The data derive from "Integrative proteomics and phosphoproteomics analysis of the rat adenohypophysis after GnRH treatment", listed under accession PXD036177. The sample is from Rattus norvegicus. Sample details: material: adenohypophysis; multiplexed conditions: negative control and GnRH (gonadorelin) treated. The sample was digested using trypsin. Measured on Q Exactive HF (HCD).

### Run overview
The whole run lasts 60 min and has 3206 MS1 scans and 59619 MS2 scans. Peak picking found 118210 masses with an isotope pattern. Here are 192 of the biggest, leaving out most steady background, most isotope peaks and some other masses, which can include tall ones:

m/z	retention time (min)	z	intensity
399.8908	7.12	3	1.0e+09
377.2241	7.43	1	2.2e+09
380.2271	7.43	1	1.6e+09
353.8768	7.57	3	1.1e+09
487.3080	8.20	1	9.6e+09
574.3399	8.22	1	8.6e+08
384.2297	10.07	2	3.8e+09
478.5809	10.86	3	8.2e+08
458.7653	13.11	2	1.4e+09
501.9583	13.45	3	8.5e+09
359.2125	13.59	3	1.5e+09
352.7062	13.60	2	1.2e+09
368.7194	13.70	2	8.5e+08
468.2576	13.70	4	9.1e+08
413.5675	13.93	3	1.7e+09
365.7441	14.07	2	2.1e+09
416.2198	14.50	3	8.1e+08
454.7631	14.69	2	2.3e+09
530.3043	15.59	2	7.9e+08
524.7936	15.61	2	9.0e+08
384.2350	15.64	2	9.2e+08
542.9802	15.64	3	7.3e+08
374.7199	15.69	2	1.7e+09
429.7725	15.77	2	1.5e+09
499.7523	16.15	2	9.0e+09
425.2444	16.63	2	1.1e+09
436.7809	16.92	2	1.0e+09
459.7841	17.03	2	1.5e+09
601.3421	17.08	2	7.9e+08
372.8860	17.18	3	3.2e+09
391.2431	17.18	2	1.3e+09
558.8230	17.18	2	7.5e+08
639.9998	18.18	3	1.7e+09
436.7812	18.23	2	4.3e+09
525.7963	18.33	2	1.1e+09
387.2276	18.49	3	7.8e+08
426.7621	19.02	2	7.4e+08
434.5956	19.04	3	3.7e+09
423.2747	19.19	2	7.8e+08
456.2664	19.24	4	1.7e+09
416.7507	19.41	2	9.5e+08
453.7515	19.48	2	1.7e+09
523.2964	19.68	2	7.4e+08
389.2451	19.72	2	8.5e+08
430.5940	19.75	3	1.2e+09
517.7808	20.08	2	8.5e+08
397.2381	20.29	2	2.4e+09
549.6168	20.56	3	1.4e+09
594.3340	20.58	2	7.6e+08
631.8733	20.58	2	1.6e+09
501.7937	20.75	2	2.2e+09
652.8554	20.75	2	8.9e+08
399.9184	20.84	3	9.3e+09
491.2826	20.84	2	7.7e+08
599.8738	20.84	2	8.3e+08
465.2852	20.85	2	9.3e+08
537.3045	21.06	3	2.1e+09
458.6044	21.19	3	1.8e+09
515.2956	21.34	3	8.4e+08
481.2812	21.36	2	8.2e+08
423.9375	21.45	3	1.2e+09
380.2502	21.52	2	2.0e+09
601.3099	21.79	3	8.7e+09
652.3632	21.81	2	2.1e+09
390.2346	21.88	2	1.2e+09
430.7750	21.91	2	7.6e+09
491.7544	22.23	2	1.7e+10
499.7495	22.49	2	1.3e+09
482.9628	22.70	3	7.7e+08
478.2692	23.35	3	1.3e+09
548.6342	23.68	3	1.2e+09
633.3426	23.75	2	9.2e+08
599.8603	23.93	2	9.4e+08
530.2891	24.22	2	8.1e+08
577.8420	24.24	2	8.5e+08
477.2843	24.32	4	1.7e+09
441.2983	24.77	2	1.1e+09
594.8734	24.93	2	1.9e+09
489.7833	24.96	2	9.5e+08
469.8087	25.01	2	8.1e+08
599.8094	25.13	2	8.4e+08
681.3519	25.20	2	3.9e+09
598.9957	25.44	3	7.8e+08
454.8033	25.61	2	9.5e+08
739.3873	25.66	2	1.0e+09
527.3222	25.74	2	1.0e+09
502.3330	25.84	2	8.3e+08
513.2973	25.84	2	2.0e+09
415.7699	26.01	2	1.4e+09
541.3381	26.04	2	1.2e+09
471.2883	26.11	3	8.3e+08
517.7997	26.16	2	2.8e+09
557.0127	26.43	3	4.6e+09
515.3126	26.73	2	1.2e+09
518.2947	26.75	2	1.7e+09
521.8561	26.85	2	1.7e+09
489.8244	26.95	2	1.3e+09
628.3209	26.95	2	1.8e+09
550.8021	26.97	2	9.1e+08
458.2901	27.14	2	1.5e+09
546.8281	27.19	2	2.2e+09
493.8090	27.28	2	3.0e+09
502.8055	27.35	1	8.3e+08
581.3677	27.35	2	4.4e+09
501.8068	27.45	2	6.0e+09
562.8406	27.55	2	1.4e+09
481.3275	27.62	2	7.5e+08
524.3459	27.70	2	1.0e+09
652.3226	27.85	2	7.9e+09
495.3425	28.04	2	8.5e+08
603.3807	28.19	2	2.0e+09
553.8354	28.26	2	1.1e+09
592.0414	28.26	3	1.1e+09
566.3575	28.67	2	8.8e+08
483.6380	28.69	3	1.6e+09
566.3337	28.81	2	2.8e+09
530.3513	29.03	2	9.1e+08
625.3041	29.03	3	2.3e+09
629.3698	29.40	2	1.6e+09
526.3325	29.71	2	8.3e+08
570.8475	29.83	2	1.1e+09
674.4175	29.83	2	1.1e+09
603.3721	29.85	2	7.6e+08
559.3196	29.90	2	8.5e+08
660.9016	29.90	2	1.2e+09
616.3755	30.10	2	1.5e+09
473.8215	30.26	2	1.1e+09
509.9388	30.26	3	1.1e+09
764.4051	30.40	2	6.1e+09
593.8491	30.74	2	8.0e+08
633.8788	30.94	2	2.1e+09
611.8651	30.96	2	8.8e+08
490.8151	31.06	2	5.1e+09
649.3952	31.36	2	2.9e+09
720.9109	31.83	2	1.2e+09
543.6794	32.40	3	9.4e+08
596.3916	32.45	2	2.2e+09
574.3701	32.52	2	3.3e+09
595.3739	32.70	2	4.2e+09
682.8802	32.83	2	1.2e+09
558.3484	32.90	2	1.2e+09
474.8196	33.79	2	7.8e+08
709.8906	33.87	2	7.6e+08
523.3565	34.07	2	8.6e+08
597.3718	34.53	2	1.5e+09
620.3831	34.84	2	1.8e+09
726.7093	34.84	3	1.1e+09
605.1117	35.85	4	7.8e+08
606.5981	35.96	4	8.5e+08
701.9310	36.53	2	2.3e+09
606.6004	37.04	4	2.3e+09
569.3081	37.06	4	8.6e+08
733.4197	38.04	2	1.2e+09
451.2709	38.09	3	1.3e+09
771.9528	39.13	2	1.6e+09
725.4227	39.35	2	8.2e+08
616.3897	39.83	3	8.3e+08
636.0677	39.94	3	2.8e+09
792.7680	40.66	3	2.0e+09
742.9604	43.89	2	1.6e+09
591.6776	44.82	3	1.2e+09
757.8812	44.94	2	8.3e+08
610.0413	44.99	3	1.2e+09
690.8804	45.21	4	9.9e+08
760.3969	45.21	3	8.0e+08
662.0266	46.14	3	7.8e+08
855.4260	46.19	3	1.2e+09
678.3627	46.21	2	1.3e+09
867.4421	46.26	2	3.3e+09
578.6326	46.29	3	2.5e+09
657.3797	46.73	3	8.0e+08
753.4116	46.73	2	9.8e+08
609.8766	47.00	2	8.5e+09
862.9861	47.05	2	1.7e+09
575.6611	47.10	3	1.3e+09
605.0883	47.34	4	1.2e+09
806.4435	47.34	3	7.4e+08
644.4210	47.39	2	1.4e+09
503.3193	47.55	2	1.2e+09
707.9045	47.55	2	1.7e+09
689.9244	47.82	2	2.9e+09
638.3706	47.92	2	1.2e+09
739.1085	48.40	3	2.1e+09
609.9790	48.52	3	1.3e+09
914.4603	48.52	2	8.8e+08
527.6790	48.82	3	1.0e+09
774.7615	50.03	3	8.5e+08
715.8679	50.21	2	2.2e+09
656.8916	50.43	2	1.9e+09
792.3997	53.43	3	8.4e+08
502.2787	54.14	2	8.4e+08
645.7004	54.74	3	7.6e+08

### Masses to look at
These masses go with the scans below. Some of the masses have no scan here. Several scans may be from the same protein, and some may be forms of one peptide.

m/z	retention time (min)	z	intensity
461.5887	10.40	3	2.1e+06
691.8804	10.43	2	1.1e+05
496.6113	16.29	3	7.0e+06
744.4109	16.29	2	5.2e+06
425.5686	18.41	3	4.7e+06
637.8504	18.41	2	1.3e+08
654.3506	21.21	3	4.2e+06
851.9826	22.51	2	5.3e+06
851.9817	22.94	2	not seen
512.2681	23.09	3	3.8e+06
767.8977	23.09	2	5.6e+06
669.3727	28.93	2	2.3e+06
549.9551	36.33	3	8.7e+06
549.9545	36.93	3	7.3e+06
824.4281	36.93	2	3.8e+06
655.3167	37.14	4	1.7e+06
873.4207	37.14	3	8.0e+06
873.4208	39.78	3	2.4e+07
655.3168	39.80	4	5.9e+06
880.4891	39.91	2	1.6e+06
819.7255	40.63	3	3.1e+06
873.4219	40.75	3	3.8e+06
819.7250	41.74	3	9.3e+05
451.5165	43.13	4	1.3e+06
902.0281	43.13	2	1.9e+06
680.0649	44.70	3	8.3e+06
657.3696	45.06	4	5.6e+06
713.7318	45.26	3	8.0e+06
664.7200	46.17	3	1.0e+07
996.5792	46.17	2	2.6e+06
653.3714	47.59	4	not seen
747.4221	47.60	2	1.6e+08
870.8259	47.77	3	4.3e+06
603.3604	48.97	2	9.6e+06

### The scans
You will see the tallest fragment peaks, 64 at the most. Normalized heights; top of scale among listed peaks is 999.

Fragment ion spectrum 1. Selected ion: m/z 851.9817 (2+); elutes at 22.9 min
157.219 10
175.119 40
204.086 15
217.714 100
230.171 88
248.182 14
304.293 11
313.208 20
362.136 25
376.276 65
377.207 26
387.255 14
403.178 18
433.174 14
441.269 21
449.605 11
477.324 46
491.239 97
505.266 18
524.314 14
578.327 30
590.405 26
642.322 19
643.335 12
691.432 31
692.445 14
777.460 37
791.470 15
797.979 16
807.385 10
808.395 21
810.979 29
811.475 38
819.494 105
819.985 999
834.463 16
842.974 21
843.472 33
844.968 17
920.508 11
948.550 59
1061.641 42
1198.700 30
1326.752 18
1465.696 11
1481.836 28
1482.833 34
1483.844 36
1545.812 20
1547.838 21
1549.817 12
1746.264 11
Top candidate: (+229.16)-M(+15.99)QHLEQTLTK(+229.16)
Estimated probability: 0.99
From: Alpha-1-antiproteinase (Serpina1, P17475)
Fragment matches:
y1: 376.276
y2: 477.324
y3: 590.405
y6: 948.550
y7: 1061.641
y8: 1198.700
y9: 1326.752
b1: 377.207
b2: 505.266
b3: 642.322
b2-CH4SO: 441.269
b3-CH4SO: 578.327
precursor-CH4SO^2: 819.985
precursor-H2O^2: 842.974
precursor-NH3^2: 843.472
intact tag: 230.171

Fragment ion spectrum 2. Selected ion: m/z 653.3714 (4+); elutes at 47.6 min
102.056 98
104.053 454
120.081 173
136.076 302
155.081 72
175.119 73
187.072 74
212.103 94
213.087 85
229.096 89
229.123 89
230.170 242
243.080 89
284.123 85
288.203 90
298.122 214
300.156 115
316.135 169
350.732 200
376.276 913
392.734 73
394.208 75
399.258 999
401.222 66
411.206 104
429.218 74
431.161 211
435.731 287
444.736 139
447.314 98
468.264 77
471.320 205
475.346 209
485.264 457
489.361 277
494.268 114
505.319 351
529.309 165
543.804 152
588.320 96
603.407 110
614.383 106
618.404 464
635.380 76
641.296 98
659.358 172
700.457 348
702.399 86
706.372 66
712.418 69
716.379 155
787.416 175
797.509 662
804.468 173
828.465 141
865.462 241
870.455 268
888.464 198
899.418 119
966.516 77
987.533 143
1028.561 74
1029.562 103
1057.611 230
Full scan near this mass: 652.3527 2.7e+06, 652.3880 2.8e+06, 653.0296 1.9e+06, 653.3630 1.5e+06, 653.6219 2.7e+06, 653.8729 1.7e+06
Top candidate: (+229.16)-GTEAAGATVVEAVPMSLPPQVK(+229.16)
Estimated probability: 0.99
From: Alpha-1-antiproteinase (Serpina1, P17475)
Fragment matches:
y1: 376.276
y2: 475.346
y3: 603.407
y4: 700.457
y4^2: 350.732
y5: 797.509
y5^2: 399.258
b4: 588.320
b5: 659.358
b6: 716.379
b7: 787.416
b8: 888.464
b9: 987.533
b8-H2O: 870.455
int PMS-H2O: 298.122
int VEA: 300.156
int PMS: 316.135
int PMSL: 429.218
imm(E): 102.056
imm(M): 104.053
intact tag: 230.170

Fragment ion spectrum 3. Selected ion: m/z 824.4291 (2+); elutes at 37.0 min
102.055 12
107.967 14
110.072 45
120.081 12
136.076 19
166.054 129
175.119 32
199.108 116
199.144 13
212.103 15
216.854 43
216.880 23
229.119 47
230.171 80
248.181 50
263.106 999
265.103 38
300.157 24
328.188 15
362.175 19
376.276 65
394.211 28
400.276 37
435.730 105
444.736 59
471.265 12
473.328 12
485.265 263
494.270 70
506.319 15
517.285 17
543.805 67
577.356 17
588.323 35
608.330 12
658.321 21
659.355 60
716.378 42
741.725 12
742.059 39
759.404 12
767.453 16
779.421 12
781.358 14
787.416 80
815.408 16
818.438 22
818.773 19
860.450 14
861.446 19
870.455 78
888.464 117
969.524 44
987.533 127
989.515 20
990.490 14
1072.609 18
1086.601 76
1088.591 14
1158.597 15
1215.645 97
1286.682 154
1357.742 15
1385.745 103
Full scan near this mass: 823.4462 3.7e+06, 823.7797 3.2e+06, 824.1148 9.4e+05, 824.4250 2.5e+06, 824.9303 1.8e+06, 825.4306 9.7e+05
Relative to scan 2, the neutral mass is about 962.61 Da lighter. Recurring here: that scan's b4, b5, b6, b7, b8 and b9.
Top candidate: (+229.16)-GTEAAGATVVEAVPM(+15.99)
Estimated probability: 0.95
Alternatives: (+229.16)-GTEAAGATVVEAVP(+15.99)M (0.05)
Same sequence; the site is what is uncertain.
From: Alpha-1-antiproteinase (Serpina1, P17475)
Fragment matches for the first candidate:
y1: 166.054
y2: 263.106
y3: 362.175
y8: 861.446
b3: 517.285
b4: 588.323
b5: 659.355
b6: 716.378
b7: 787.416
b8: 888.464
b9: 987.533
b10: 1086.601
b11: 1215.645
b12: 1286.682
b13: 1385.745
y2-CH4SO: 199.108
b8-H2O: 870.455
b9-H2O: 969.524
int VV: 199.144
int VE: 229.119
int VEA: 300.157
int VVE: 328.188
imm(E): 102.055
intact tag: 230.171

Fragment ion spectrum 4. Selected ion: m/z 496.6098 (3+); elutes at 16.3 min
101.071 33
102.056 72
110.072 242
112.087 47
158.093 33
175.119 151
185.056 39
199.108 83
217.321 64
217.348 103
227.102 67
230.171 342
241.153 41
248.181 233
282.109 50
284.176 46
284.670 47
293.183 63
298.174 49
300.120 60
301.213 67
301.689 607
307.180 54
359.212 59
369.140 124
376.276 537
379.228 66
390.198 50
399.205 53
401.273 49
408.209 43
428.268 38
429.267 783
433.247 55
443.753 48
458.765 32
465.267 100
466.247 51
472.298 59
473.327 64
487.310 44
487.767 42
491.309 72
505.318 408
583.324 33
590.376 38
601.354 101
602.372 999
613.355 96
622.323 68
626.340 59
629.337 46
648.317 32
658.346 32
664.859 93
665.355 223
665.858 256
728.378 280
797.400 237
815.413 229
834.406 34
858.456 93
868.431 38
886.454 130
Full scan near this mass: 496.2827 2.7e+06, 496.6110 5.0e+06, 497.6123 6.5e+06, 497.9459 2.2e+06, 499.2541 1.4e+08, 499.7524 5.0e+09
Top candidate: (+229.16)-AQPSDSAPEK(+229.16)
Estimated probability: 0.99
From: Myc box-dependent-interacting protein 1 (Bin1, O08839)
Fragment matches:
y1: 376.276
y2: 505.318
y3: 602.372
y3^2: 301.689
b2: 429.267
b4: 613.355
b5: 728.378
b6: 815.413
b7: 886.454
y2-H2O: 487.310
b6-H2O: 797.400
b7-H2O: 868.431
a2: 401.273
a7: 858.456
int PE-CO: 199.108
int PE: 227.102
int PSD-H2O: 282.109
int PSD: 300.120
imm(Q): 101.071
imm(E): 102.056
intact tag: 230.171

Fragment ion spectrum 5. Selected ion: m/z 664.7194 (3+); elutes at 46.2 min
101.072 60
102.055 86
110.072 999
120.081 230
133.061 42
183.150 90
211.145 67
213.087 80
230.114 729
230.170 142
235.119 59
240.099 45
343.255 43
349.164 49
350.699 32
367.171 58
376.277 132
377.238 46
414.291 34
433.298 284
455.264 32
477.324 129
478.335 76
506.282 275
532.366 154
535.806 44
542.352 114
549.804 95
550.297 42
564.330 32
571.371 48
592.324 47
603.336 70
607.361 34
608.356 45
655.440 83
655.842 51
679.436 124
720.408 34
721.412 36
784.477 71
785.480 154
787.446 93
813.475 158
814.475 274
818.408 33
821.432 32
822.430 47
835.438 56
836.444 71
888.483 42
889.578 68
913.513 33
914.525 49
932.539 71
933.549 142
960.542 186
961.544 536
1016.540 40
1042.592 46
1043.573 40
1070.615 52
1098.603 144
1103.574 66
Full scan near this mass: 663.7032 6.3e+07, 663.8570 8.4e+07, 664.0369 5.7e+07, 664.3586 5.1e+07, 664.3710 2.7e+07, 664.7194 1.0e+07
Top candidate: (+229.16)-IVESETQSPLFVGK(+229.16)
Estimated probability: 0.99
From: Alpha-1-antiproteinase (Serpina1, P17475)
Fragment matches:
y1: 376.277
y2: 433.298
y3: 532.366
y4: 679.436
y6: 889.578
b1: 343.255
b3: 571.371
b5: 787.446
b6: 888.483
b7: 1016.540
b8: 1103.574
imm(Q): 101.072
imm(E): 102.055
imm(F): 120.081
intact tag: 230.170

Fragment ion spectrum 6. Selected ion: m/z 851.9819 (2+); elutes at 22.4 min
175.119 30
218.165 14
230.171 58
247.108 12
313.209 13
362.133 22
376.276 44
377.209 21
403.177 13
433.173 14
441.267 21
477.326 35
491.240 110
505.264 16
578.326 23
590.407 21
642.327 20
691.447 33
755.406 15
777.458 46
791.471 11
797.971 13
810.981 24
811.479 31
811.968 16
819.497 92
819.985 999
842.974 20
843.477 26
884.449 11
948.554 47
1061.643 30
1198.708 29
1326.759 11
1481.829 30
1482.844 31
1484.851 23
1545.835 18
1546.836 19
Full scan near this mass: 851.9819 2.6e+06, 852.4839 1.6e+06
The same precursor as scan 1. The peaks in common include that scan's b3, y1, y2, y3, y6, y7, y8 and y9.
Top candidate: (+229.16)-M(+15.99)QHLEQTLTK(+229.16)
Estimated probability: 0.99
From: Alpha-1-antiproteinase (Serpina1, P17475)
Fragment matches:
y1: 376.276
y2: 477.326
y3: 590.407
y4: 691.447
y6: 948.554
y7: 1061.643
y8: 1198.708
y9: 1326.759
b1: 377.209
b2: 505.264
b3: 642.327
b4: 755.406
b5: 884.449
b2-CH4SO: 441.267
b3-CH4SO: 578.326
precursor-CH4SO^2: 819.985
precursor-H2O^2: 842.974
precursor-NH3^2: 843.477
intact tag: 230.171

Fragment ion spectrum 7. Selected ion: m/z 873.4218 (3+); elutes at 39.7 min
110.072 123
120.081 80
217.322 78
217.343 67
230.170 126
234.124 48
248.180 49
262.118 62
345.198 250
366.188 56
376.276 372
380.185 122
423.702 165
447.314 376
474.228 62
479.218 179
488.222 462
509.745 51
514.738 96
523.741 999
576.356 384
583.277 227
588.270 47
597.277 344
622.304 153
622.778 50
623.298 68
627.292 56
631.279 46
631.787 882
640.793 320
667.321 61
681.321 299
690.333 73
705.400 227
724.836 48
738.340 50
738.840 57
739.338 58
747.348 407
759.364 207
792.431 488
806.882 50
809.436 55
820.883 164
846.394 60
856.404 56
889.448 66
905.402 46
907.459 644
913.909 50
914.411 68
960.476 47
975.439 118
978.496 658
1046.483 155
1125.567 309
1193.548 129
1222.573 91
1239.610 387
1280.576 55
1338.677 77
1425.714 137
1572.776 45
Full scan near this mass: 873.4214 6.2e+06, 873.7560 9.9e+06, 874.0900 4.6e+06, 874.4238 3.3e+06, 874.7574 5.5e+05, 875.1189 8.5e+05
Top candidate: (+229.16)-N(+0.98)NYHSEAFSVNFADSEEAK(+229.16)
Estimated probability: 0.95
From: Alpha-1-antiproteinase (Serpina1, P17475)
Fragment matches:
y1: 376.276
y2: 447.314
y3: 576.356
y4: 705.400
y5: 792.431
y6: 907.459
y7: 978.496
y8: 1125.567
y9: 1239.610
y10: 1338.677
y11: 1425.714
y12: 1572.776
b1: 345.198
b3: 622.304
b4: 759.364
b4^2: 380.185
b5: 846.394
b5^2: 423.702
b6: 975.439
b6^2: 488.222
b7: 1046.483
b7^2: 523.741
b8: 1193.548
b8^2: 597.277
b9: 1280.576
b9^2: 640.793
b10^2: 690.333
b11^2: 747.348
b12^2: 820.883
b13^2: 856.404
b14^2: 913.909
y6-H2O: 889.448
y9-NH3: 1222.573
b6-H2O^2: 479.218
b7-H2O^2: 514.738
b8-H2O^2: 588.270
b9-H2O^2: 631.787
b10-H2O^2: 681.321
b11-H2O^2: 738.340
b11-NH3^2: 738.840
b14-NH3^2: 905.402
int NF-CO: 234.124
int NF: 262.118
imm(H): 110.072
imm(F): 120.081
intact tag: 230.170
b11-NH3^2 iso1: 739.338
b14^2 iso1: 914.411

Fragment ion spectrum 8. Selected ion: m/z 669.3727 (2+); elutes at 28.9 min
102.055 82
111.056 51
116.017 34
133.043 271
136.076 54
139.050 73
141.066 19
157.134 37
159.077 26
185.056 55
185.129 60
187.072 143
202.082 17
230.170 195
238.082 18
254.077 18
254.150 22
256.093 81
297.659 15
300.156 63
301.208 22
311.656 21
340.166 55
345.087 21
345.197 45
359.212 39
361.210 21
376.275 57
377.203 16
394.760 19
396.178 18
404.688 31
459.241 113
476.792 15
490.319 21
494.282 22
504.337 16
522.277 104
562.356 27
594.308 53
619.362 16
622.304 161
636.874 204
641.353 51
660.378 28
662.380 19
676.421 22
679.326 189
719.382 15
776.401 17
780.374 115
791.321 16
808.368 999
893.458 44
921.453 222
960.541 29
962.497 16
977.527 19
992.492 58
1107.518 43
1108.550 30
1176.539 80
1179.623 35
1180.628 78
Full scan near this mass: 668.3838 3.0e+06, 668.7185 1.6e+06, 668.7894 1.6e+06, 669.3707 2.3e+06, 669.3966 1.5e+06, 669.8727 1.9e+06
Top candidate: (+229.16)-MGMAVENK(+229.16)
Estimated probability: 0.35
Alternatives: (+229.16)-QVMMENK(+229.16) (0.20)
Different peptides fit this precursor.
From: Eukaryotic translation initiation factor 3 subunit M (Eif3m, A6HNV6), if the peptide is right
Fragment matches for the first candidate:
y1: 376.275
y2: 490.319
y3: 619.362
y7: 977.527
b1: 361.210
b5: 719.382
imm(E): 102.055
intact tag: 230.170

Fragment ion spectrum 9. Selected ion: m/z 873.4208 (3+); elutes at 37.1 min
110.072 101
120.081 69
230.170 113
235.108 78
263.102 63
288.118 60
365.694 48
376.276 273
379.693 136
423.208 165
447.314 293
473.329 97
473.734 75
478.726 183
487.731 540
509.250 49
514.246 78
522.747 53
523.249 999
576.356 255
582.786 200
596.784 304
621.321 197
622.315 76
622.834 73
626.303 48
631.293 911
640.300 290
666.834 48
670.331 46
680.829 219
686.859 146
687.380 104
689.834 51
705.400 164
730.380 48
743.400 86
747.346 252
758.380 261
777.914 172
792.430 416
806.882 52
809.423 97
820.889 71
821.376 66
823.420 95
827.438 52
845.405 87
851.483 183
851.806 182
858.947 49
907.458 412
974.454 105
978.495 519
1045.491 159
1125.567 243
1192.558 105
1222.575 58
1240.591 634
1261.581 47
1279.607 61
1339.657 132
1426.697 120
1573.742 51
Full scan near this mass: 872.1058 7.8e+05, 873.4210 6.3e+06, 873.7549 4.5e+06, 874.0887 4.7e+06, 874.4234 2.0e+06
The same precursor as scan 7, but 3 min earlier. A modification may sit on another residue here, which would move the fragments between the two sites. The peaks in common include that scan's y1, y2, y3, y4, y5, y6, y7 and y8.
Top candidate: (+229.16)-NNYHSEAFSVN(+0.98)FADSEEAK(+229.16)
Estimated probability: 0.99
From: Alpha-1-antiproteinase (Serpina1, P17475)
Fragment matches:
y1: 376.276
y2: 447.314
y3: 576.356
y4: 705.400
y5: 792.430
y6: 907.458
y7: 978.495
y8: 1125.567
y9: 1240.591
y10: 1339.657
y10^2: 670.331
y11: 1426.697
b3: 621.321
b4: 758.380
b4^2: 379.693
b5: 845.405
b5^2: 423.208
b6: 974.454
b6^2: 487.731
b7: 1045.491
b7^2: 523.249
b8: 1192.558
b8^2: 596.784
b9^2: 640.300
b10^2: 689.834
b11^2: 747.346
b12^2: 820.889
y9-H2O: 1222.575
b6-H2O^2: 478.726
b7-H2O^2: 514.246
b9-H2O: 1261.581
b9-H2O^2: 631.293
b10-H2O^2: 680.829
a4: 730.380
int FS: 235.108
int N(+0.98)F: 263.102
int SEA: 288.118
imm(H): 110.072
imm(F): 120.081
intact tag: 230.170

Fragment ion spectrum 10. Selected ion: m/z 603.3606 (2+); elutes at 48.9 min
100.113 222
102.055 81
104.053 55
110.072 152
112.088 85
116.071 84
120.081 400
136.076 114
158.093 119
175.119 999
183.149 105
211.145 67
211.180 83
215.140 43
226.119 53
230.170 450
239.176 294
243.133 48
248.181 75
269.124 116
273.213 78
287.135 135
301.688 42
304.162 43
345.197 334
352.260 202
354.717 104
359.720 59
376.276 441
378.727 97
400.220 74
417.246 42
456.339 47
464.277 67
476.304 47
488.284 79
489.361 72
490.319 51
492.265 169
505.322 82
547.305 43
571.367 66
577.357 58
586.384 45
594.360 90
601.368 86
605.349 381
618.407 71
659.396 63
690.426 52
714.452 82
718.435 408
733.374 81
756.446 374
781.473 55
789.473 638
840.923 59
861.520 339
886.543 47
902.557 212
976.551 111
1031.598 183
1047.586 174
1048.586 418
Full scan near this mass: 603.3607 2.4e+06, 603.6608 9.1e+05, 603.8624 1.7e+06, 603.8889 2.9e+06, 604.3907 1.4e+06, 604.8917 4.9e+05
Top candidate: (+229.16)-DFILAIER
Estimated probability: 0.90
Alternatives: (+229.16)-DFLLALER (0.05)
Mass alone cannot separate the I and L versions.
From: Serine/threonine-protein kinase WNK1 (Wnk1, Q9JIH7) (or a close relative)
Fragment matches for the first candidate:
y1: 175.119
y2: 304.162
y3: 417.246
y4: 488.284
y5: 601.368
y6: 714.452
y7: 861.520
b1: 345.197
b2: 492.265
b3: 605.349
b4: 718.435
b5: 789.473
b6: 902.557
b7: 1031.598
y1-NH3: 158.093
y2-NH3: 287.135
y3-NH3: 400.220
a3: 577.357
precursor-H2O^2: 594.360
int IE-CO: 215.140
int IE: 243.133
imm(E): 102.055
imm(R-NH3): 112.088
imm(F): 120.081
intact tag: 230.170

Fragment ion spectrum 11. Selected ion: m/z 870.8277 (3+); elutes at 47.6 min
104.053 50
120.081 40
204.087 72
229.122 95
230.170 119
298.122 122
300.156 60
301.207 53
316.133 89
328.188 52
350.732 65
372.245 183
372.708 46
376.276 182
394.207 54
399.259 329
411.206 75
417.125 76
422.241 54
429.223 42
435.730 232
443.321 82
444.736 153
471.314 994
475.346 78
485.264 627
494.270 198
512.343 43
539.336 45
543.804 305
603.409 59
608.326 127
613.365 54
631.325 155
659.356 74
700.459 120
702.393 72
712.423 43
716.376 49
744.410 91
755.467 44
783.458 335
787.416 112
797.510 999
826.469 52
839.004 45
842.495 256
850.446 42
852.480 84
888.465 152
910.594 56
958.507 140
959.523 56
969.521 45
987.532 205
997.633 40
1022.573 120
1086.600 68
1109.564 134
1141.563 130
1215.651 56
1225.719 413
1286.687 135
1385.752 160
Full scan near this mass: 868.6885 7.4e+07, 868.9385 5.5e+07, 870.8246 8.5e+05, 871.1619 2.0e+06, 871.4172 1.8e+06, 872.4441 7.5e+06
The same neutral mass as scan 2, in a different charge state and at about the same time. Recurring here: that scan's b9, y1, y2, y3, y4, y4^2, y5 and y5^2.
Top candidate: (+229.16)-GTEAAGATVVEAVPMSLPPQVK(+229.16)
Estimated probability: 0.99
From: Alpha-1-antiproteinase (Serpina1, P17475)
Fragment matches:
y1: 376.276
y2: 475.346
y3: 603.409
y4: 700.459
y4^2: 350.732
y5: 797.510
y5^2: 399.259
y6: 910.594
y7: 997.633
y9: 1225.719
y9^2: 613.365
b5: 659.356
b6: 716.376
b7: 787.416
b8: 888.465
b9: 987.532
b10: 1086.600
b11: 1215.651
b12: 1286.687
b13: 1385.752
b9-H2O: 969.521
int PMS-H2O: 298.122
int VEA: 300.156
int PMS: 316.133
int VVE: 328.188
int PPQV: 422.241
imm(M): 104.053
intact tag: 230.170

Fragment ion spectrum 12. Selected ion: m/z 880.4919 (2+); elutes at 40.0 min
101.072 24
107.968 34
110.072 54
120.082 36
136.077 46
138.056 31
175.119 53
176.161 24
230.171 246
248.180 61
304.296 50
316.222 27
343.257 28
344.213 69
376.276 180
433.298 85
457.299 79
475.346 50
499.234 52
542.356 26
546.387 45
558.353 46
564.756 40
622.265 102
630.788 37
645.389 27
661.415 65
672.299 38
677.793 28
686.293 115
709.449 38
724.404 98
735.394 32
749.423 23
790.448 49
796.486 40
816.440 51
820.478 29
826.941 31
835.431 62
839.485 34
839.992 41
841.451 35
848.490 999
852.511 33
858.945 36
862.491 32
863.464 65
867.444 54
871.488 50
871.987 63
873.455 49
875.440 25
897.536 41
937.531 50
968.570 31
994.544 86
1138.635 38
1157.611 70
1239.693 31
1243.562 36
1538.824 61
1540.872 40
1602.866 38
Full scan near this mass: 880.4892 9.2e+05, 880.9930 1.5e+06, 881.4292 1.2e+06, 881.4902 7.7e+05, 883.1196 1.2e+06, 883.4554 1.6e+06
Top candidate: (+229.16)-NLTSM(+15.99)ATSYLGK(+229.16)
Estimated probability: 0.99
From: Golgi apparatus membrane protein TVP23 homolog (Tvp23b, A6HFC9)
Fragment matches:
y1: 376.276
y2: 433.298
y3: 546.387
y4: 709.449
y5: 796.486
y6: 897.536
y7: 968.570
b1: 344.213
b2: 457.299
b3: 558.353
b4: 645.389
b6: 863.464
y9-CH4SO: 1138.635
y10-CH4SO: 1239.693
a1: 316.222
precursor-H2O^2: 871.488
precursor-NH3^2: 871.987
imm(Y): 136.077
intact tag: 230.171

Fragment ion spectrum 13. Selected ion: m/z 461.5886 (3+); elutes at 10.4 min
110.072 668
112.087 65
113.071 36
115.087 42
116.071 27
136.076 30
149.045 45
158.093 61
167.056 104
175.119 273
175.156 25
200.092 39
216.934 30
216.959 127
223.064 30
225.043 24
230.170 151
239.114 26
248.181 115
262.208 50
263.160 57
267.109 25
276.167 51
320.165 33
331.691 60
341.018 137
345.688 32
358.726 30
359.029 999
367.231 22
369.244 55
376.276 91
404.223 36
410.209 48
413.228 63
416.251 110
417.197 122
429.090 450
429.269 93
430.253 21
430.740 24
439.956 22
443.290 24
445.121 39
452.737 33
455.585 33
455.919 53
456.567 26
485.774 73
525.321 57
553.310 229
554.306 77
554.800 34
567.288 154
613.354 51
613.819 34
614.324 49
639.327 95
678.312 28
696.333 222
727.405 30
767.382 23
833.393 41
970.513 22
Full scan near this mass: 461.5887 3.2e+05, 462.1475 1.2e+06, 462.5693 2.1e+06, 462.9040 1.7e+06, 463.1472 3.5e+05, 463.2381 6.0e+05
Top candidate: (+229.16)-RPFNPEHTR
Estimated probability: 0.95
From: Alpha-1-antiproteinase (Serpina1, P17475)
Fragment matches:
y1: 175.119
y2: 276.167
y3: 413.228
y5: 639.327
y5^2: 320.165
b6: 970.513
b6^2: 485.774
b7^2: 554.306
y1-NH3: 158.093
b3-NH3: 613.354
b4-NH3: 727.405
precursor-H2O^3: 455.585
precursor-NH3^3: 455.919
imm(H): 110.072
imm(R-NH3): 112.087
intact tag: 230.170

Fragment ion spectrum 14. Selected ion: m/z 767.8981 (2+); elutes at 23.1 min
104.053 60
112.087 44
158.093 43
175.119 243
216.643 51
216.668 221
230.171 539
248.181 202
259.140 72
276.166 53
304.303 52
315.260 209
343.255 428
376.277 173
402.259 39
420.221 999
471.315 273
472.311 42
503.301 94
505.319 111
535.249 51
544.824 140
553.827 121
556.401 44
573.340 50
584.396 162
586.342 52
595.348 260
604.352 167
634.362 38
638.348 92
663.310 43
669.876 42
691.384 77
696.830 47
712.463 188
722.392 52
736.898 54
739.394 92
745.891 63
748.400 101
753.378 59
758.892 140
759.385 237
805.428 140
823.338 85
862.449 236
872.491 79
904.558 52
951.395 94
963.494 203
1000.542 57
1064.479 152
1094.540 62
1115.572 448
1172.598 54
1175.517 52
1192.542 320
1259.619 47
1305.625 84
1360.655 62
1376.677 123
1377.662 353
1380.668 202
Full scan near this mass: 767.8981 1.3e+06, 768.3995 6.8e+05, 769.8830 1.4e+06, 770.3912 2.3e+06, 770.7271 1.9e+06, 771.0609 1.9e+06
Top candidate: (+229.16)-IQLQC(+57.02)QDGSTR
Estimated probability: 0.99
From: Sclerostin domain-containing protein 1 (Sostdc1, Q642G2)
Fragment matches:
y1: 175.119
y2: 276.166
y4: 420.221
y5: 535.249
y6: 663.310
y7: 823.338
y8: 951.395
y9: 1064.479
y10: 1192.542
b1: 343.255
b2: 471.315
b3: 584.396
b4: 712.463
b5: 872.491
b6: 1000.542
b7: 1115.572
b8: 1172.598
b9: 1259.619
y1-NH3: 158.093
y2-NH3: 259.140
y10-NH3: 1175.517
a1: 315.260
a3: 556.401
precursor-H2O^2: 758.892
precursor-NH3^2: 759.385
imm(R-NH3): 112.087
intact tag: 230.171

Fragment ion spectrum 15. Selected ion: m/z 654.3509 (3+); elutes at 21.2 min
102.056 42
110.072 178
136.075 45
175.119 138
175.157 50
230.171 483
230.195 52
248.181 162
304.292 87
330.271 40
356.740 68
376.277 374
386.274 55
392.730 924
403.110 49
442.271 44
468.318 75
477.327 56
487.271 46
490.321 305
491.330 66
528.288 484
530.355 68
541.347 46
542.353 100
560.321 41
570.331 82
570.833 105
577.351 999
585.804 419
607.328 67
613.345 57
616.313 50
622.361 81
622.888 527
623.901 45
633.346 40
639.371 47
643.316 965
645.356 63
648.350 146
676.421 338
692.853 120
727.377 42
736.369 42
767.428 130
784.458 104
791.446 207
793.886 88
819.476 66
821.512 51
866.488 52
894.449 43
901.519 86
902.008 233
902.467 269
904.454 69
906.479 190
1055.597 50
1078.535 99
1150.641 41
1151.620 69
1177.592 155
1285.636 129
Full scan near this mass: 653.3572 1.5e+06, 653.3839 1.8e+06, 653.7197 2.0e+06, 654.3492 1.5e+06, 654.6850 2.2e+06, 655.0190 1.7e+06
Top candidate: (+229.16)-RVPSDVGDDDVSNK(+229.16)
Estimated probability: 0.99
From: Syndecan-4 (Sdc4, P34901)
Fragment matches:
y1: 376.277
y2: 490.321
y3: 577.351
y4: 676.421
y5: 791.446
y6: 906.479
y8: 1078.535
y9: 1177.592
b1: 386.274
b5: 784.458
b5^2: 392.730
b6^2: 442.271
b8^2: 528.288
b9^2: 585.804
b10: 1285.636
b10^2: 643.316
b11^2: 692.853
b12^2: 736.369
y3-NH3: 560.321
b2-NH3: 468.318
b5-NH3: 767.428
b6-NH3: 866.488
precursor-H2O^3: 648.350
int GDDD: 403.110
intact tag: 230.171

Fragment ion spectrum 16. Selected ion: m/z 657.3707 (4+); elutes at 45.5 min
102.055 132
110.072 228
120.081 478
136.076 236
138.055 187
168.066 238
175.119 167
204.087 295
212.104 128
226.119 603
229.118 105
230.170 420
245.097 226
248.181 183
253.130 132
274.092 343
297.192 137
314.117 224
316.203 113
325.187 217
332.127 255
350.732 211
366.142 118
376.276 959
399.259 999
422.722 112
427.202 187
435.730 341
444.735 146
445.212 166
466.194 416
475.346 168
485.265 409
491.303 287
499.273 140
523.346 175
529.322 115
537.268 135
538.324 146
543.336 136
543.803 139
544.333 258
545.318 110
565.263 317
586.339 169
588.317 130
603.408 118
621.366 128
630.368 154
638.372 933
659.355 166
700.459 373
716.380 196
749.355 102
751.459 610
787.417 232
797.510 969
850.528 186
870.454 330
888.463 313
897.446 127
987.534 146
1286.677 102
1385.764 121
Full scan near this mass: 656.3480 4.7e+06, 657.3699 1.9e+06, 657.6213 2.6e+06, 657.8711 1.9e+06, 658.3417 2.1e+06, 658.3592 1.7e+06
Against scan 11, this peptide measures about 15.99 Da heavier. Recurring here: that scan's b13, y1, y2, y3, y4, y4^2, y5 and y5^2. Shifted by that mass, divided by the ion's charge: that scan's y9^2 to 621.366.
Top candidate: (+229.16)-GTEAAGATVVEAVPM(+15.99)SLPPQVK(+229.16)
Estimated probability: 0.99
From: Alpha-1-antiproteinase (Serpina1, P17475)
Fragment matches:
y1: 376.276
y2: 475.346
y3: 603.408
y4: 700.459
y4^2: 350.732
y5: 797.510
y5^2: 399.259
y9^2: 621.366
b4: 588.317
b5: 659.355
b6: 716.380
b7: 787.417
b8: 888.463
b9: 987.534
b12: 1286.677
b13: 1385.764
b3-H2O: 499.273
b8-H2O: 870.454
int PM(+15.99)S-H2O: 314.117
int PQV: 325.187
int PM(+15.99)S: 332.127
int PM(+15.99)SL: 445.212
imm(E): 102.055
intact tag: 230.170

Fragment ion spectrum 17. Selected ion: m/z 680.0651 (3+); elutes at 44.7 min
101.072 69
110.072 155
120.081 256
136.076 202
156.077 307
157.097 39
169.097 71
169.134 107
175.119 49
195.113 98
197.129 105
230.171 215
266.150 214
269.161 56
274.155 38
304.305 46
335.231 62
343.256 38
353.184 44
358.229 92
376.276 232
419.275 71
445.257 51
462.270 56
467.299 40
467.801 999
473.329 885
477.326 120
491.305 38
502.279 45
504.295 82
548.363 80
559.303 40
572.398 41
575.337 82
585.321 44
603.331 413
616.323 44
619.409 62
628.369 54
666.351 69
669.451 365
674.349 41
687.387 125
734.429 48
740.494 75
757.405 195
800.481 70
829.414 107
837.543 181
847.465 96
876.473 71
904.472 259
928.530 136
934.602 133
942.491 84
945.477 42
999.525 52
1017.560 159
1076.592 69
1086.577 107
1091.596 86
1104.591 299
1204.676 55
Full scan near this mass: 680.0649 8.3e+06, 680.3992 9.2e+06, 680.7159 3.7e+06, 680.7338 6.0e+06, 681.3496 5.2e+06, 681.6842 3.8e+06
Top candidate: (+229.16)-QSGTPGFLSPPAPVPK(+229.16)
Estimated probability: 0.99
From: Serine/threonine-protein kinase WNK1 (Wnk1, Q9JIH7)
Fragment matches:
y1: 376.276
y2: 473.329
y3: 572.398
y4: 669.451
y4^2: 335.231
y5: 740.494
y6: 837.543
y6^2: 419.275
y7: 934.602
y7^2: 467.801
b1: 358.229
b2: 445.257
b3: 502.279
b4: 603.331
b6: 757.405
b7: 904.472
b8: 1017.560
b9: 1104.591
b4-H2O: 585.321
b9-H2O: 1086.577
a4: 575.337
a7: 876.473
a9: 1076.592
int PA: 169.097
int PV-CO: 169.134
int PP: 195.113
int PV: 197.129
int PPA: 266.150
int SPPA: 353.184
int PPAPV: 462.270
imm(Q): 101.072
imm(F): 120.081
intact tag: 230.171

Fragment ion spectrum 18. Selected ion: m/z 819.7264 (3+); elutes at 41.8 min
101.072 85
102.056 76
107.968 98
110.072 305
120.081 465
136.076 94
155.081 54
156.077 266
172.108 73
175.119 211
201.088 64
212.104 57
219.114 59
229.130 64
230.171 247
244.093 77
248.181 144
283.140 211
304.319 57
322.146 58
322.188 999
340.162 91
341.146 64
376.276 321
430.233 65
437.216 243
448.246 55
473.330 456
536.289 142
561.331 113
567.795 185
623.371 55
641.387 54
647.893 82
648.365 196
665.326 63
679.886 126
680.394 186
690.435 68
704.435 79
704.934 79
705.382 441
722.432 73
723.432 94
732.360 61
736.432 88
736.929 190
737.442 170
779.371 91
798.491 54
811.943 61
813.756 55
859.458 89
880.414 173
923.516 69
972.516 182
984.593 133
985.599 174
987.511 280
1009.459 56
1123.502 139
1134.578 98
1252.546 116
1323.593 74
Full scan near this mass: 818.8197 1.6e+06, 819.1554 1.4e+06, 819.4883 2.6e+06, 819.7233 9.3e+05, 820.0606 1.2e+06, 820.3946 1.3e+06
Top candidate: (+229.16)-AM(+15.99)LSGPGQFAENETNEVN(+0.98)FR
Estimated probability: 0.99
From: Elongin-C (Eloc, P83941)
Fragment matches:
y1: 175.119
y2: 322.188
y3: 437.216
y3^2: 219.114
y4: 536.289
y5: 665.326
y6: 779.371
y7: 880.414
y8: 1009.459
y9: 1123.502
y10: 1252.546
y11: 1323.593
b2: 448.246
b3: 561.331
b4: 648.365
b5: 705.382
b7: 859.458
b8: 987.511
b9: 1134.578
b2-H2O: 430.233
b5-CH4SO: 641.387
b8-CH4SO: 923.516
int GP: 155.081
int AE: 201.088
int GPG: 212.104
int EN: 244.093
int PGQ: 283.140
int GPGQ: 340.162
imm(Q): 101.072
imm(E): 102.056
imm(F): 120.081
intact tag: 230.171

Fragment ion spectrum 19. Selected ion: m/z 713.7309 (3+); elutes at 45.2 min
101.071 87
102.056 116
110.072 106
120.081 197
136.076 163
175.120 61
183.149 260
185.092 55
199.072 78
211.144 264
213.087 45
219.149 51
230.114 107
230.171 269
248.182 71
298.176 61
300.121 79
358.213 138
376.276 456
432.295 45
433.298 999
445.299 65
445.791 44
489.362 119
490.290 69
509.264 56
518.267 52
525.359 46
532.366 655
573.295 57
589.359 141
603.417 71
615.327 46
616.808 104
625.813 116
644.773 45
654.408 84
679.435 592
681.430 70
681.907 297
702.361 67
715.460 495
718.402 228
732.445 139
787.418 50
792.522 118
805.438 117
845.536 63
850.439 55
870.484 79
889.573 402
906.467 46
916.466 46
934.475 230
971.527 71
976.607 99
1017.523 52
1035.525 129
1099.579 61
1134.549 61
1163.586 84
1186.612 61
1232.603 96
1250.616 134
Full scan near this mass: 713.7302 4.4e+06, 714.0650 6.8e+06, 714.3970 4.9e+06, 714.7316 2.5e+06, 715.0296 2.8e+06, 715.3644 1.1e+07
Compared with scan 5, the neutral mass is about 147.03 Da heavier. Recurring here: scan 5's y1, y2, y3, y4 and y6. Shifted by that mass: that scan's b1 to 490.290 (b2 here), b3 to 718.402 (b4 here), b5 to 934.475 (b6 here), b6 to 1035.525 (b7 here), b7 to 1163.586 (b8 here).
Top candidate: (+229.16)-M(+15.99)IVESETQSPLFVGK(+229.16)
Estimated probability: 0.99
From: Alpha-1-antiproteinase (Serpina1, P17475)
Fragment matches:
y1: 376.276
y2: 433.298
y3: 532.366
y4: 679.435
y5: 792.522
y6: 889.573
y7: 976.607
b2: 490.290
b3: 589.359
b4: 718.402
b5: 805.438
b6: 934.475
b7: 1035.525
b8: 1163.586
b9: 1250.616
b3-CH4SO: 525.359
b4-CH4SO: 654.408
b5-H2O: 787.418
b6-CH4SO: 870.484
b6-H2O: 916.466
b7-CH4SO: 971.527
b7-H2O: 1017.523
b8-CH4SO: 1099.579
b9-CH4SO: 1186.612
b9-H2O: 1232.603
int PL-CO: 183.149
int SP: 185.092
int PL: 211.144
int TQ: 230.114
int SPL: 298.176
int PLF: 358.213
imm(Q): 101.071
imm(E): 102.056
imm(F): 120.081
intact tag: 230.171

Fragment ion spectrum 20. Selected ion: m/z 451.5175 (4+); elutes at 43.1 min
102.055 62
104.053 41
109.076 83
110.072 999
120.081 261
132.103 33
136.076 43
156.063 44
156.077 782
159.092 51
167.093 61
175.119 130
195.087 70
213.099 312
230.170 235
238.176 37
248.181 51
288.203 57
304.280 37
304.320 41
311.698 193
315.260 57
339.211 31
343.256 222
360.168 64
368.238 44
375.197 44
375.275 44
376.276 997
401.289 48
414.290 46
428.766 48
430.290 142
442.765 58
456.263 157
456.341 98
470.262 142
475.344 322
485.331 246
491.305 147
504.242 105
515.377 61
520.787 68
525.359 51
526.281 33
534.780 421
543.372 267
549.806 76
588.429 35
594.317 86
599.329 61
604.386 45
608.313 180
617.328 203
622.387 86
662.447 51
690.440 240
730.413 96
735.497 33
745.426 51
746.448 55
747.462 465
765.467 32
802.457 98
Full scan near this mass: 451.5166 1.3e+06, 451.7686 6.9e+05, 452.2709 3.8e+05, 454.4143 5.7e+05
Top candidate: (+229.16)-LISSDGHEFIVK(+229.16)
Estimated probability: 0.99
From: Elongin-C (Eloc, P83941)
Fragment matches:
y1: 376.276
y2: 475.344
y2^2: 238.176
y3: 588.429
y4: 735.497
b1: 343.256
b2: 456.341
b3: 543.372
b5: 745.426
b6: 802.457
b7^2: 470.262
b8^2: 534.780
b9^2: 608.313
b3-H2O: 525.359
a1: 315.260
a3: 515.377
int GH-CO: 167.093
int GH: 195.087
imm(E): 102.055
imm(H): 110.072
imm(F): 120.081
intact tag: 230.170

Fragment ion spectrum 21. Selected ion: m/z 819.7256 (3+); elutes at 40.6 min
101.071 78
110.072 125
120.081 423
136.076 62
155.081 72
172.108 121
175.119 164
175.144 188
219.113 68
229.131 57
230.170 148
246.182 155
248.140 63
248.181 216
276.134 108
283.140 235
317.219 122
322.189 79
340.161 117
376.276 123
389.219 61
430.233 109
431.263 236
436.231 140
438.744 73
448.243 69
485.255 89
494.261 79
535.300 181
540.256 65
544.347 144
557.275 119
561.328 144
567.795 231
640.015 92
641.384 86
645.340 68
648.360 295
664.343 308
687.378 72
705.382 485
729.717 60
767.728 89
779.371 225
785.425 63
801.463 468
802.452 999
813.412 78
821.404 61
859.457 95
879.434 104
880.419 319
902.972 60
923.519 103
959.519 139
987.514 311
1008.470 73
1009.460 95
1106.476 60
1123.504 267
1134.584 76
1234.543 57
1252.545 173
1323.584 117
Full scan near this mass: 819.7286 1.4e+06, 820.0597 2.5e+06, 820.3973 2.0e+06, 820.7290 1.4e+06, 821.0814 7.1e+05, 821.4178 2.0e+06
The same precursor as scan 18. A modification may sit on another residue here, which would move the fragments between the two sites. Shared peaks include scan 18's y1, y2, y6, y7, y8, y9, y10 and y11.
Top candidate: (+229.16)-AM(+15.99)LSGPGQFAENETN(+0.98)EVNFR
Estimated probability: 0.98
From: Elongin-C (Eloc, P83941)
Fragment matches:
y1: 175.119
y2: 322.189
y3: 436.231
y4: 535.300
y5: 664.343
y6: 779.371
y7: 880.419
y8: 1009.460
y9: 1123.504
y10: 1252.545
y11: 1323.584
b2: 448.243
b3: 561.328
b4: 648.360
b5: 705.382
b7: 859.457
b8: 987.514
b9: 1134.584
y9-NH3: 1106.476
y10-H2O: 1234.543
b2-H2O: 430.233
b5-CH4SO: 641.384
b8-CH4SO: 923.519
a8: 959.519
int GP: 155.081
int FA: 219.113
int QF-CO: 248.140
int QF: 276.134
int PGQ: 283.140
int GPGQ: 340.161
imm(Q): 101.071
imm(F): 120.081
intact tag: 230.170

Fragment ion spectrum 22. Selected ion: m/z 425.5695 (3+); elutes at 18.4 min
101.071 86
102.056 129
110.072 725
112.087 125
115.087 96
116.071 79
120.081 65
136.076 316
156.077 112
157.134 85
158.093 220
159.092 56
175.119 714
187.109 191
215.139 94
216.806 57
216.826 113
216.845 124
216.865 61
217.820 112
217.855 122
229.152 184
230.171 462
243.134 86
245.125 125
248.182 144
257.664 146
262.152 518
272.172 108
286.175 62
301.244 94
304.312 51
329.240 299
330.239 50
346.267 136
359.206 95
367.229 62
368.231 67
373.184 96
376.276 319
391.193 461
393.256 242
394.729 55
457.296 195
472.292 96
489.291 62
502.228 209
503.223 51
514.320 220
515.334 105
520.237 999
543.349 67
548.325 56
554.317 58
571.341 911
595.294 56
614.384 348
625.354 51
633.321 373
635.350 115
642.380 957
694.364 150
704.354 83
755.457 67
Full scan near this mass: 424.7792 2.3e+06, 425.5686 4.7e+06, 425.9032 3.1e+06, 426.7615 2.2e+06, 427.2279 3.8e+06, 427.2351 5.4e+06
Top candidate: (+229.16)-VQGGALEESR
Estimated probability: 0.99
From: T-complex protein 1 subunit eta (Cct7, A0A8I6AR12)
Fragment matches:
y1: 175.119
y2: 262.152
y3: 391.193
y4: 520.237
y5: 633.321
y6: 704.354
b1: 329.240
b2: 457.296
b3: 514.320
b4: 571.341
b5: 642.380
b6: 755.457
y1-NH3: 158.093
y2-NH3: 245.125
y3-H2O: 373.184
y4-H2O: 502.228
b4-NH3: 554.317
b5-NH3: 625.354
a1: 301.244
a4: 543.349
a5: 614.384
int LE-CO: 215.139
int LE: 243.134
imm(Q): 101.071
imm(E): 102.056
imm(R-NH3): 112.087
intact tag: 230.171

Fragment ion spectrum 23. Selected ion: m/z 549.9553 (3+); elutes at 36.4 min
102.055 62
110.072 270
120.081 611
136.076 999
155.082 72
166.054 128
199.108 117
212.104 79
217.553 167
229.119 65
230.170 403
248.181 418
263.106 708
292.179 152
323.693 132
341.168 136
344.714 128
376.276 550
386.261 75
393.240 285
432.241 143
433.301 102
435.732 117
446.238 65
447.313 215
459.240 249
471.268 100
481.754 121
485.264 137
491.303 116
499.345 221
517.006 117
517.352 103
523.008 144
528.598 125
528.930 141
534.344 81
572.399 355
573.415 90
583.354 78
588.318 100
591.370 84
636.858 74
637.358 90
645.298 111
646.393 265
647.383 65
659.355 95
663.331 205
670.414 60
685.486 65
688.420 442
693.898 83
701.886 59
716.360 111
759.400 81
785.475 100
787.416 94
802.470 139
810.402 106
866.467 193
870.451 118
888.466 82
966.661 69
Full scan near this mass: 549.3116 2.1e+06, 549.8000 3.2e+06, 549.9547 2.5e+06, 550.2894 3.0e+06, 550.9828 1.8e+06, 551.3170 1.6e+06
Same neutral mass as scan 3, in a different charge state. Recurring here: that scan's b4, b5, b7, b8, y1 and y2.
Top candidate: (+229.16)-GTEAAGATVVEAVPM(+15.99)
Estimated probability: 0.75
From: Alpha-1-antiproteinase (Serpina1, P17475), if the peptide is right
Fragment matches:
y1: 166.054
y2: 263.106
b4: 588.318
b5: 659.355
b7: 787.416
b8: 888.466
y2-CH4SO: 199.108
b8-H2O: 870.451
imm(E): 102.055
intact tag: 230.170

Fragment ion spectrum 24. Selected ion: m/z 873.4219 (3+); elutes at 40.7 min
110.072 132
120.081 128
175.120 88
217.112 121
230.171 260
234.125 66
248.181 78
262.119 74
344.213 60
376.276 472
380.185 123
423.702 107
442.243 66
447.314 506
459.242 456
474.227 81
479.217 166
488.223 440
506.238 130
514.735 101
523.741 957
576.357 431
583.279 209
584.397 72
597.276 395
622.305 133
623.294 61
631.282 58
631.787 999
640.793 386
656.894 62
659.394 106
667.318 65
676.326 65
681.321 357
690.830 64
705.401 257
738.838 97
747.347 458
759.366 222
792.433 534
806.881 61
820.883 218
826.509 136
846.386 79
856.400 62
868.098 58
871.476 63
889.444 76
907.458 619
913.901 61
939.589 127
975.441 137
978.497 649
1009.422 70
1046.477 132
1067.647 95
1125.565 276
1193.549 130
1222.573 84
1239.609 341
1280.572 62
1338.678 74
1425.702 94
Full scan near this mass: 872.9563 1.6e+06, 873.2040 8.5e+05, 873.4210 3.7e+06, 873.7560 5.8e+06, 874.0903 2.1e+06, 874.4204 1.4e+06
The same precursor as scan 7. A modification may sit on another residue here, which would move the fragments between the two sites. The peaks in common include scan 7's y4, y5, y6, y7, y8, y9, y10 and y11.
Top candidate: (+229.16)-NN(+0.98)YHSEAFSVNFADSEEAK(+229.16)
Estimated probability: 0.90
Alternatives: (+229.16)-N(+0.98)NYHSEAFSVNFADSEEAK(+229.16) (0.10)
Same sequence; the site is what is uncertain.
From: Alpha-1-antiproteinase (Serpina1, P17475)
Fragment matches for the first candidate:
y1: 376.276
y2: 447.314
y3: 576.357
y4: 705.401
y5: 792.433
y6: 907.458
y7: 978.497
y8: 1125.565
y9: 1239.609
y10: 1338.678
y11: 1425.702
b1: 344.213
b2: 459.242
b3: 622.305
b4: 759.366
b4^2: 380.185
b5^2: 423.702
b6: 975.441
b6^2: 488.223
b7: 1046.477
b7^2: 523.741
b8: 1193.549
b8^2: 597.276
b9: 1280.572
b9^2: 640.793
b11^2: 747.347
b12^2: 820.883
b13^2: 856.400
y6-H2O: 889.444
y9-NH3: 1222.573
b6-H2O^2: 479.217
b7-H2O^2: 514.735
b9-H2O^2: 631.787
b10-H2O^2: 681.321
b11-NH3^2: 738.838
int NF-CO: 234.125
int NF: 262.119
imm(H): 110.072
imm(F): 120.081
intact tag: 230.171

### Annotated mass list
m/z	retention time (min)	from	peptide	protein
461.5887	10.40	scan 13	(+229.16)-RPFNPEHTR	Serpina1
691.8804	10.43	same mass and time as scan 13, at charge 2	(+229.16)-RPFNPEHTR	Serpina1
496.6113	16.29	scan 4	(+229.16)-AQPSDSAPEK(+229.16)	Bin1
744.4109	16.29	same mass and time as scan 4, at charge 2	(+229.16)-AQPSDSAPEK(+229.16)	Bin1
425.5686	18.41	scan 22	(+229.16)-VQGGALEESR	Cct7
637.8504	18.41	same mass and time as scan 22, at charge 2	(+229.16)-VQGGALEESR	Cct7
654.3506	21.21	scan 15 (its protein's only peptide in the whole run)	(+229.16)-RVPSDVGDDDVSNK(+229.16)	Sdc4 (rests on one peptide)
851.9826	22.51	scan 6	(+229.16)-M(+15.99)QHLEQTLTK(+229.16)	Serpina1
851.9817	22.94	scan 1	(+229.16)-M(+15.99)QHLEQTLTK(+229.16)	Serpina1
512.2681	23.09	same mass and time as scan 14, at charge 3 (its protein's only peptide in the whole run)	(+229.16)-IQLQC(+57.02)QDGSTR	Sostdc1 (rests on one peptide)
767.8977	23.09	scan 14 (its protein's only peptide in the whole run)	(+229.16)-IQLQC(+57.02)QDGSTR	Sostdc1 (rests on one peptide)
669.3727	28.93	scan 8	(+229.16)-MGMAVENK(+229.16) (only a guess)	Eif3m, if the peptide is right
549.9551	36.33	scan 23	(+229.16)-GTEAAGATVVEAVPM(+15.99) (uncertain)	Serpina1, if the peptide is right
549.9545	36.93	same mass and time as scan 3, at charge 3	(+229.16)-GTEAAGATVVEAVPM(+15.99) (site uncertain)	Serpina1
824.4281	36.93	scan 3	(+229.16)-GTEAAGATVVEAVPM(+15.99) (site uncertain)	Serpina1
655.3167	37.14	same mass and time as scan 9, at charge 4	(+229.16)-NNYHSEAFSVN(+0.98)FADSEEAK(+229.16)	Serpina1
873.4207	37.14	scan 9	(+229.16)-NNYHSEAFSVN(+0.98)FADSEEAK(+229.16)	Serpina1
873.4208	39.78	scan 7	(+229.16)-N(+0.98)NYHSEAFSVNFADSEEAK(+229.16)	Serpina1
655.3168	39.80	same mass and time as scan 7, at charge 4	(+229.16)-N(+0.98)NYHSEAFSVNFADSEEAK(+229.16)	Serpina1
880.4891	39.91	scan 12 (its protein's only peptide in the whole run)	(+229.16)-NLTSM(+15.99)ATSYLGK(+229.16)	Tvp23b (rests on one peptide)
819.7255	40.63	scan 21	(+229.16)-AM(+15.99)LSGPGQFAENETN(+0.98)EVNFR	Eloc
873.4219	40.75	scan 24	(+229.16)-NN(+0.98)YHSEAFSVNFADSEEAK(+229.16) (site uncertain)	Serpina1
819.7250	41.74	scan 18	(+229.16)-AM(+15.99)LSGPGQFAENETNEVN(+0.98)FR	Eloc
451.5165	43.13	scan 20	(+229.16)-LISSDGHEFIVK(+229.16)	Eloc
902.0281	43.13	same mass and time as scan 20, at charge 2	(+229.16)-LISSDGHEFIVK(+229.16)	Eloc
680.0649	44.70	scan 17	(+229.16)-QSGTPGFLSPPAPVPK(+229.16)	Wnk1
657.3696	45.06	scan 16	(+229.16)-GTEAAGATVVEAVPM(+15.99)SLPPQVK(+229.16)	Serpina1
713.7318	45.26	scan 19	(+229.16)-M(+15.99)IVESETQSPLFVGK(+229.16)	Serpina1
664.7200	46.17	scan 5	(+229.16)-IVESETQSPLFVGK(+229.16)	Serpina1
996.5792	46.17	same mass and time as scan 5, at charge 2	(+229.16)-IVESETQSPLFVGK(+229.16)	Serpina1
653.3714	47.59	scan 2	(+229.16)-GTEAAGATVVEAVPMSLPPQVK(+229.16)	Serpina1
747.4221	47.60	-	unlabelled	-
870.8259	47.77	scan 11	(+229.16)-GTEAAGATVVEAVPMSLPPQVK(+229.16)	Serpina1
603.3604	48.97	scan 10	(+229.16)-DFILAIER	Wnk1 (or a close relative)

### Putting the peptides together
- Scans 1, 2, 3, 5, 6, 7, 9, 11, 13, 16, 19 and 24: 7 peptides of Alpha-1-antiproteinase (Serpina1, P17475). These scans cover residues 154-172, 214-222, 278-287, 362-383 and 391-405 of its 411 residues. Scan 23 may belong here too.
- Scans 10 and 17: 2 peptides of Serine/threonine-protein kinase WNK1 (Wnk1, Q9JIH7). These scans cover residues 9-24 and 913-920 of its 2126 residues. 1 of the peptides could also come from a close relative.
- Scans 18, 20 and 21: 2 peptides of Elongin-C (Eloc, P83941). These scans cover residues 21-32 and 44-63 of its 112 residues.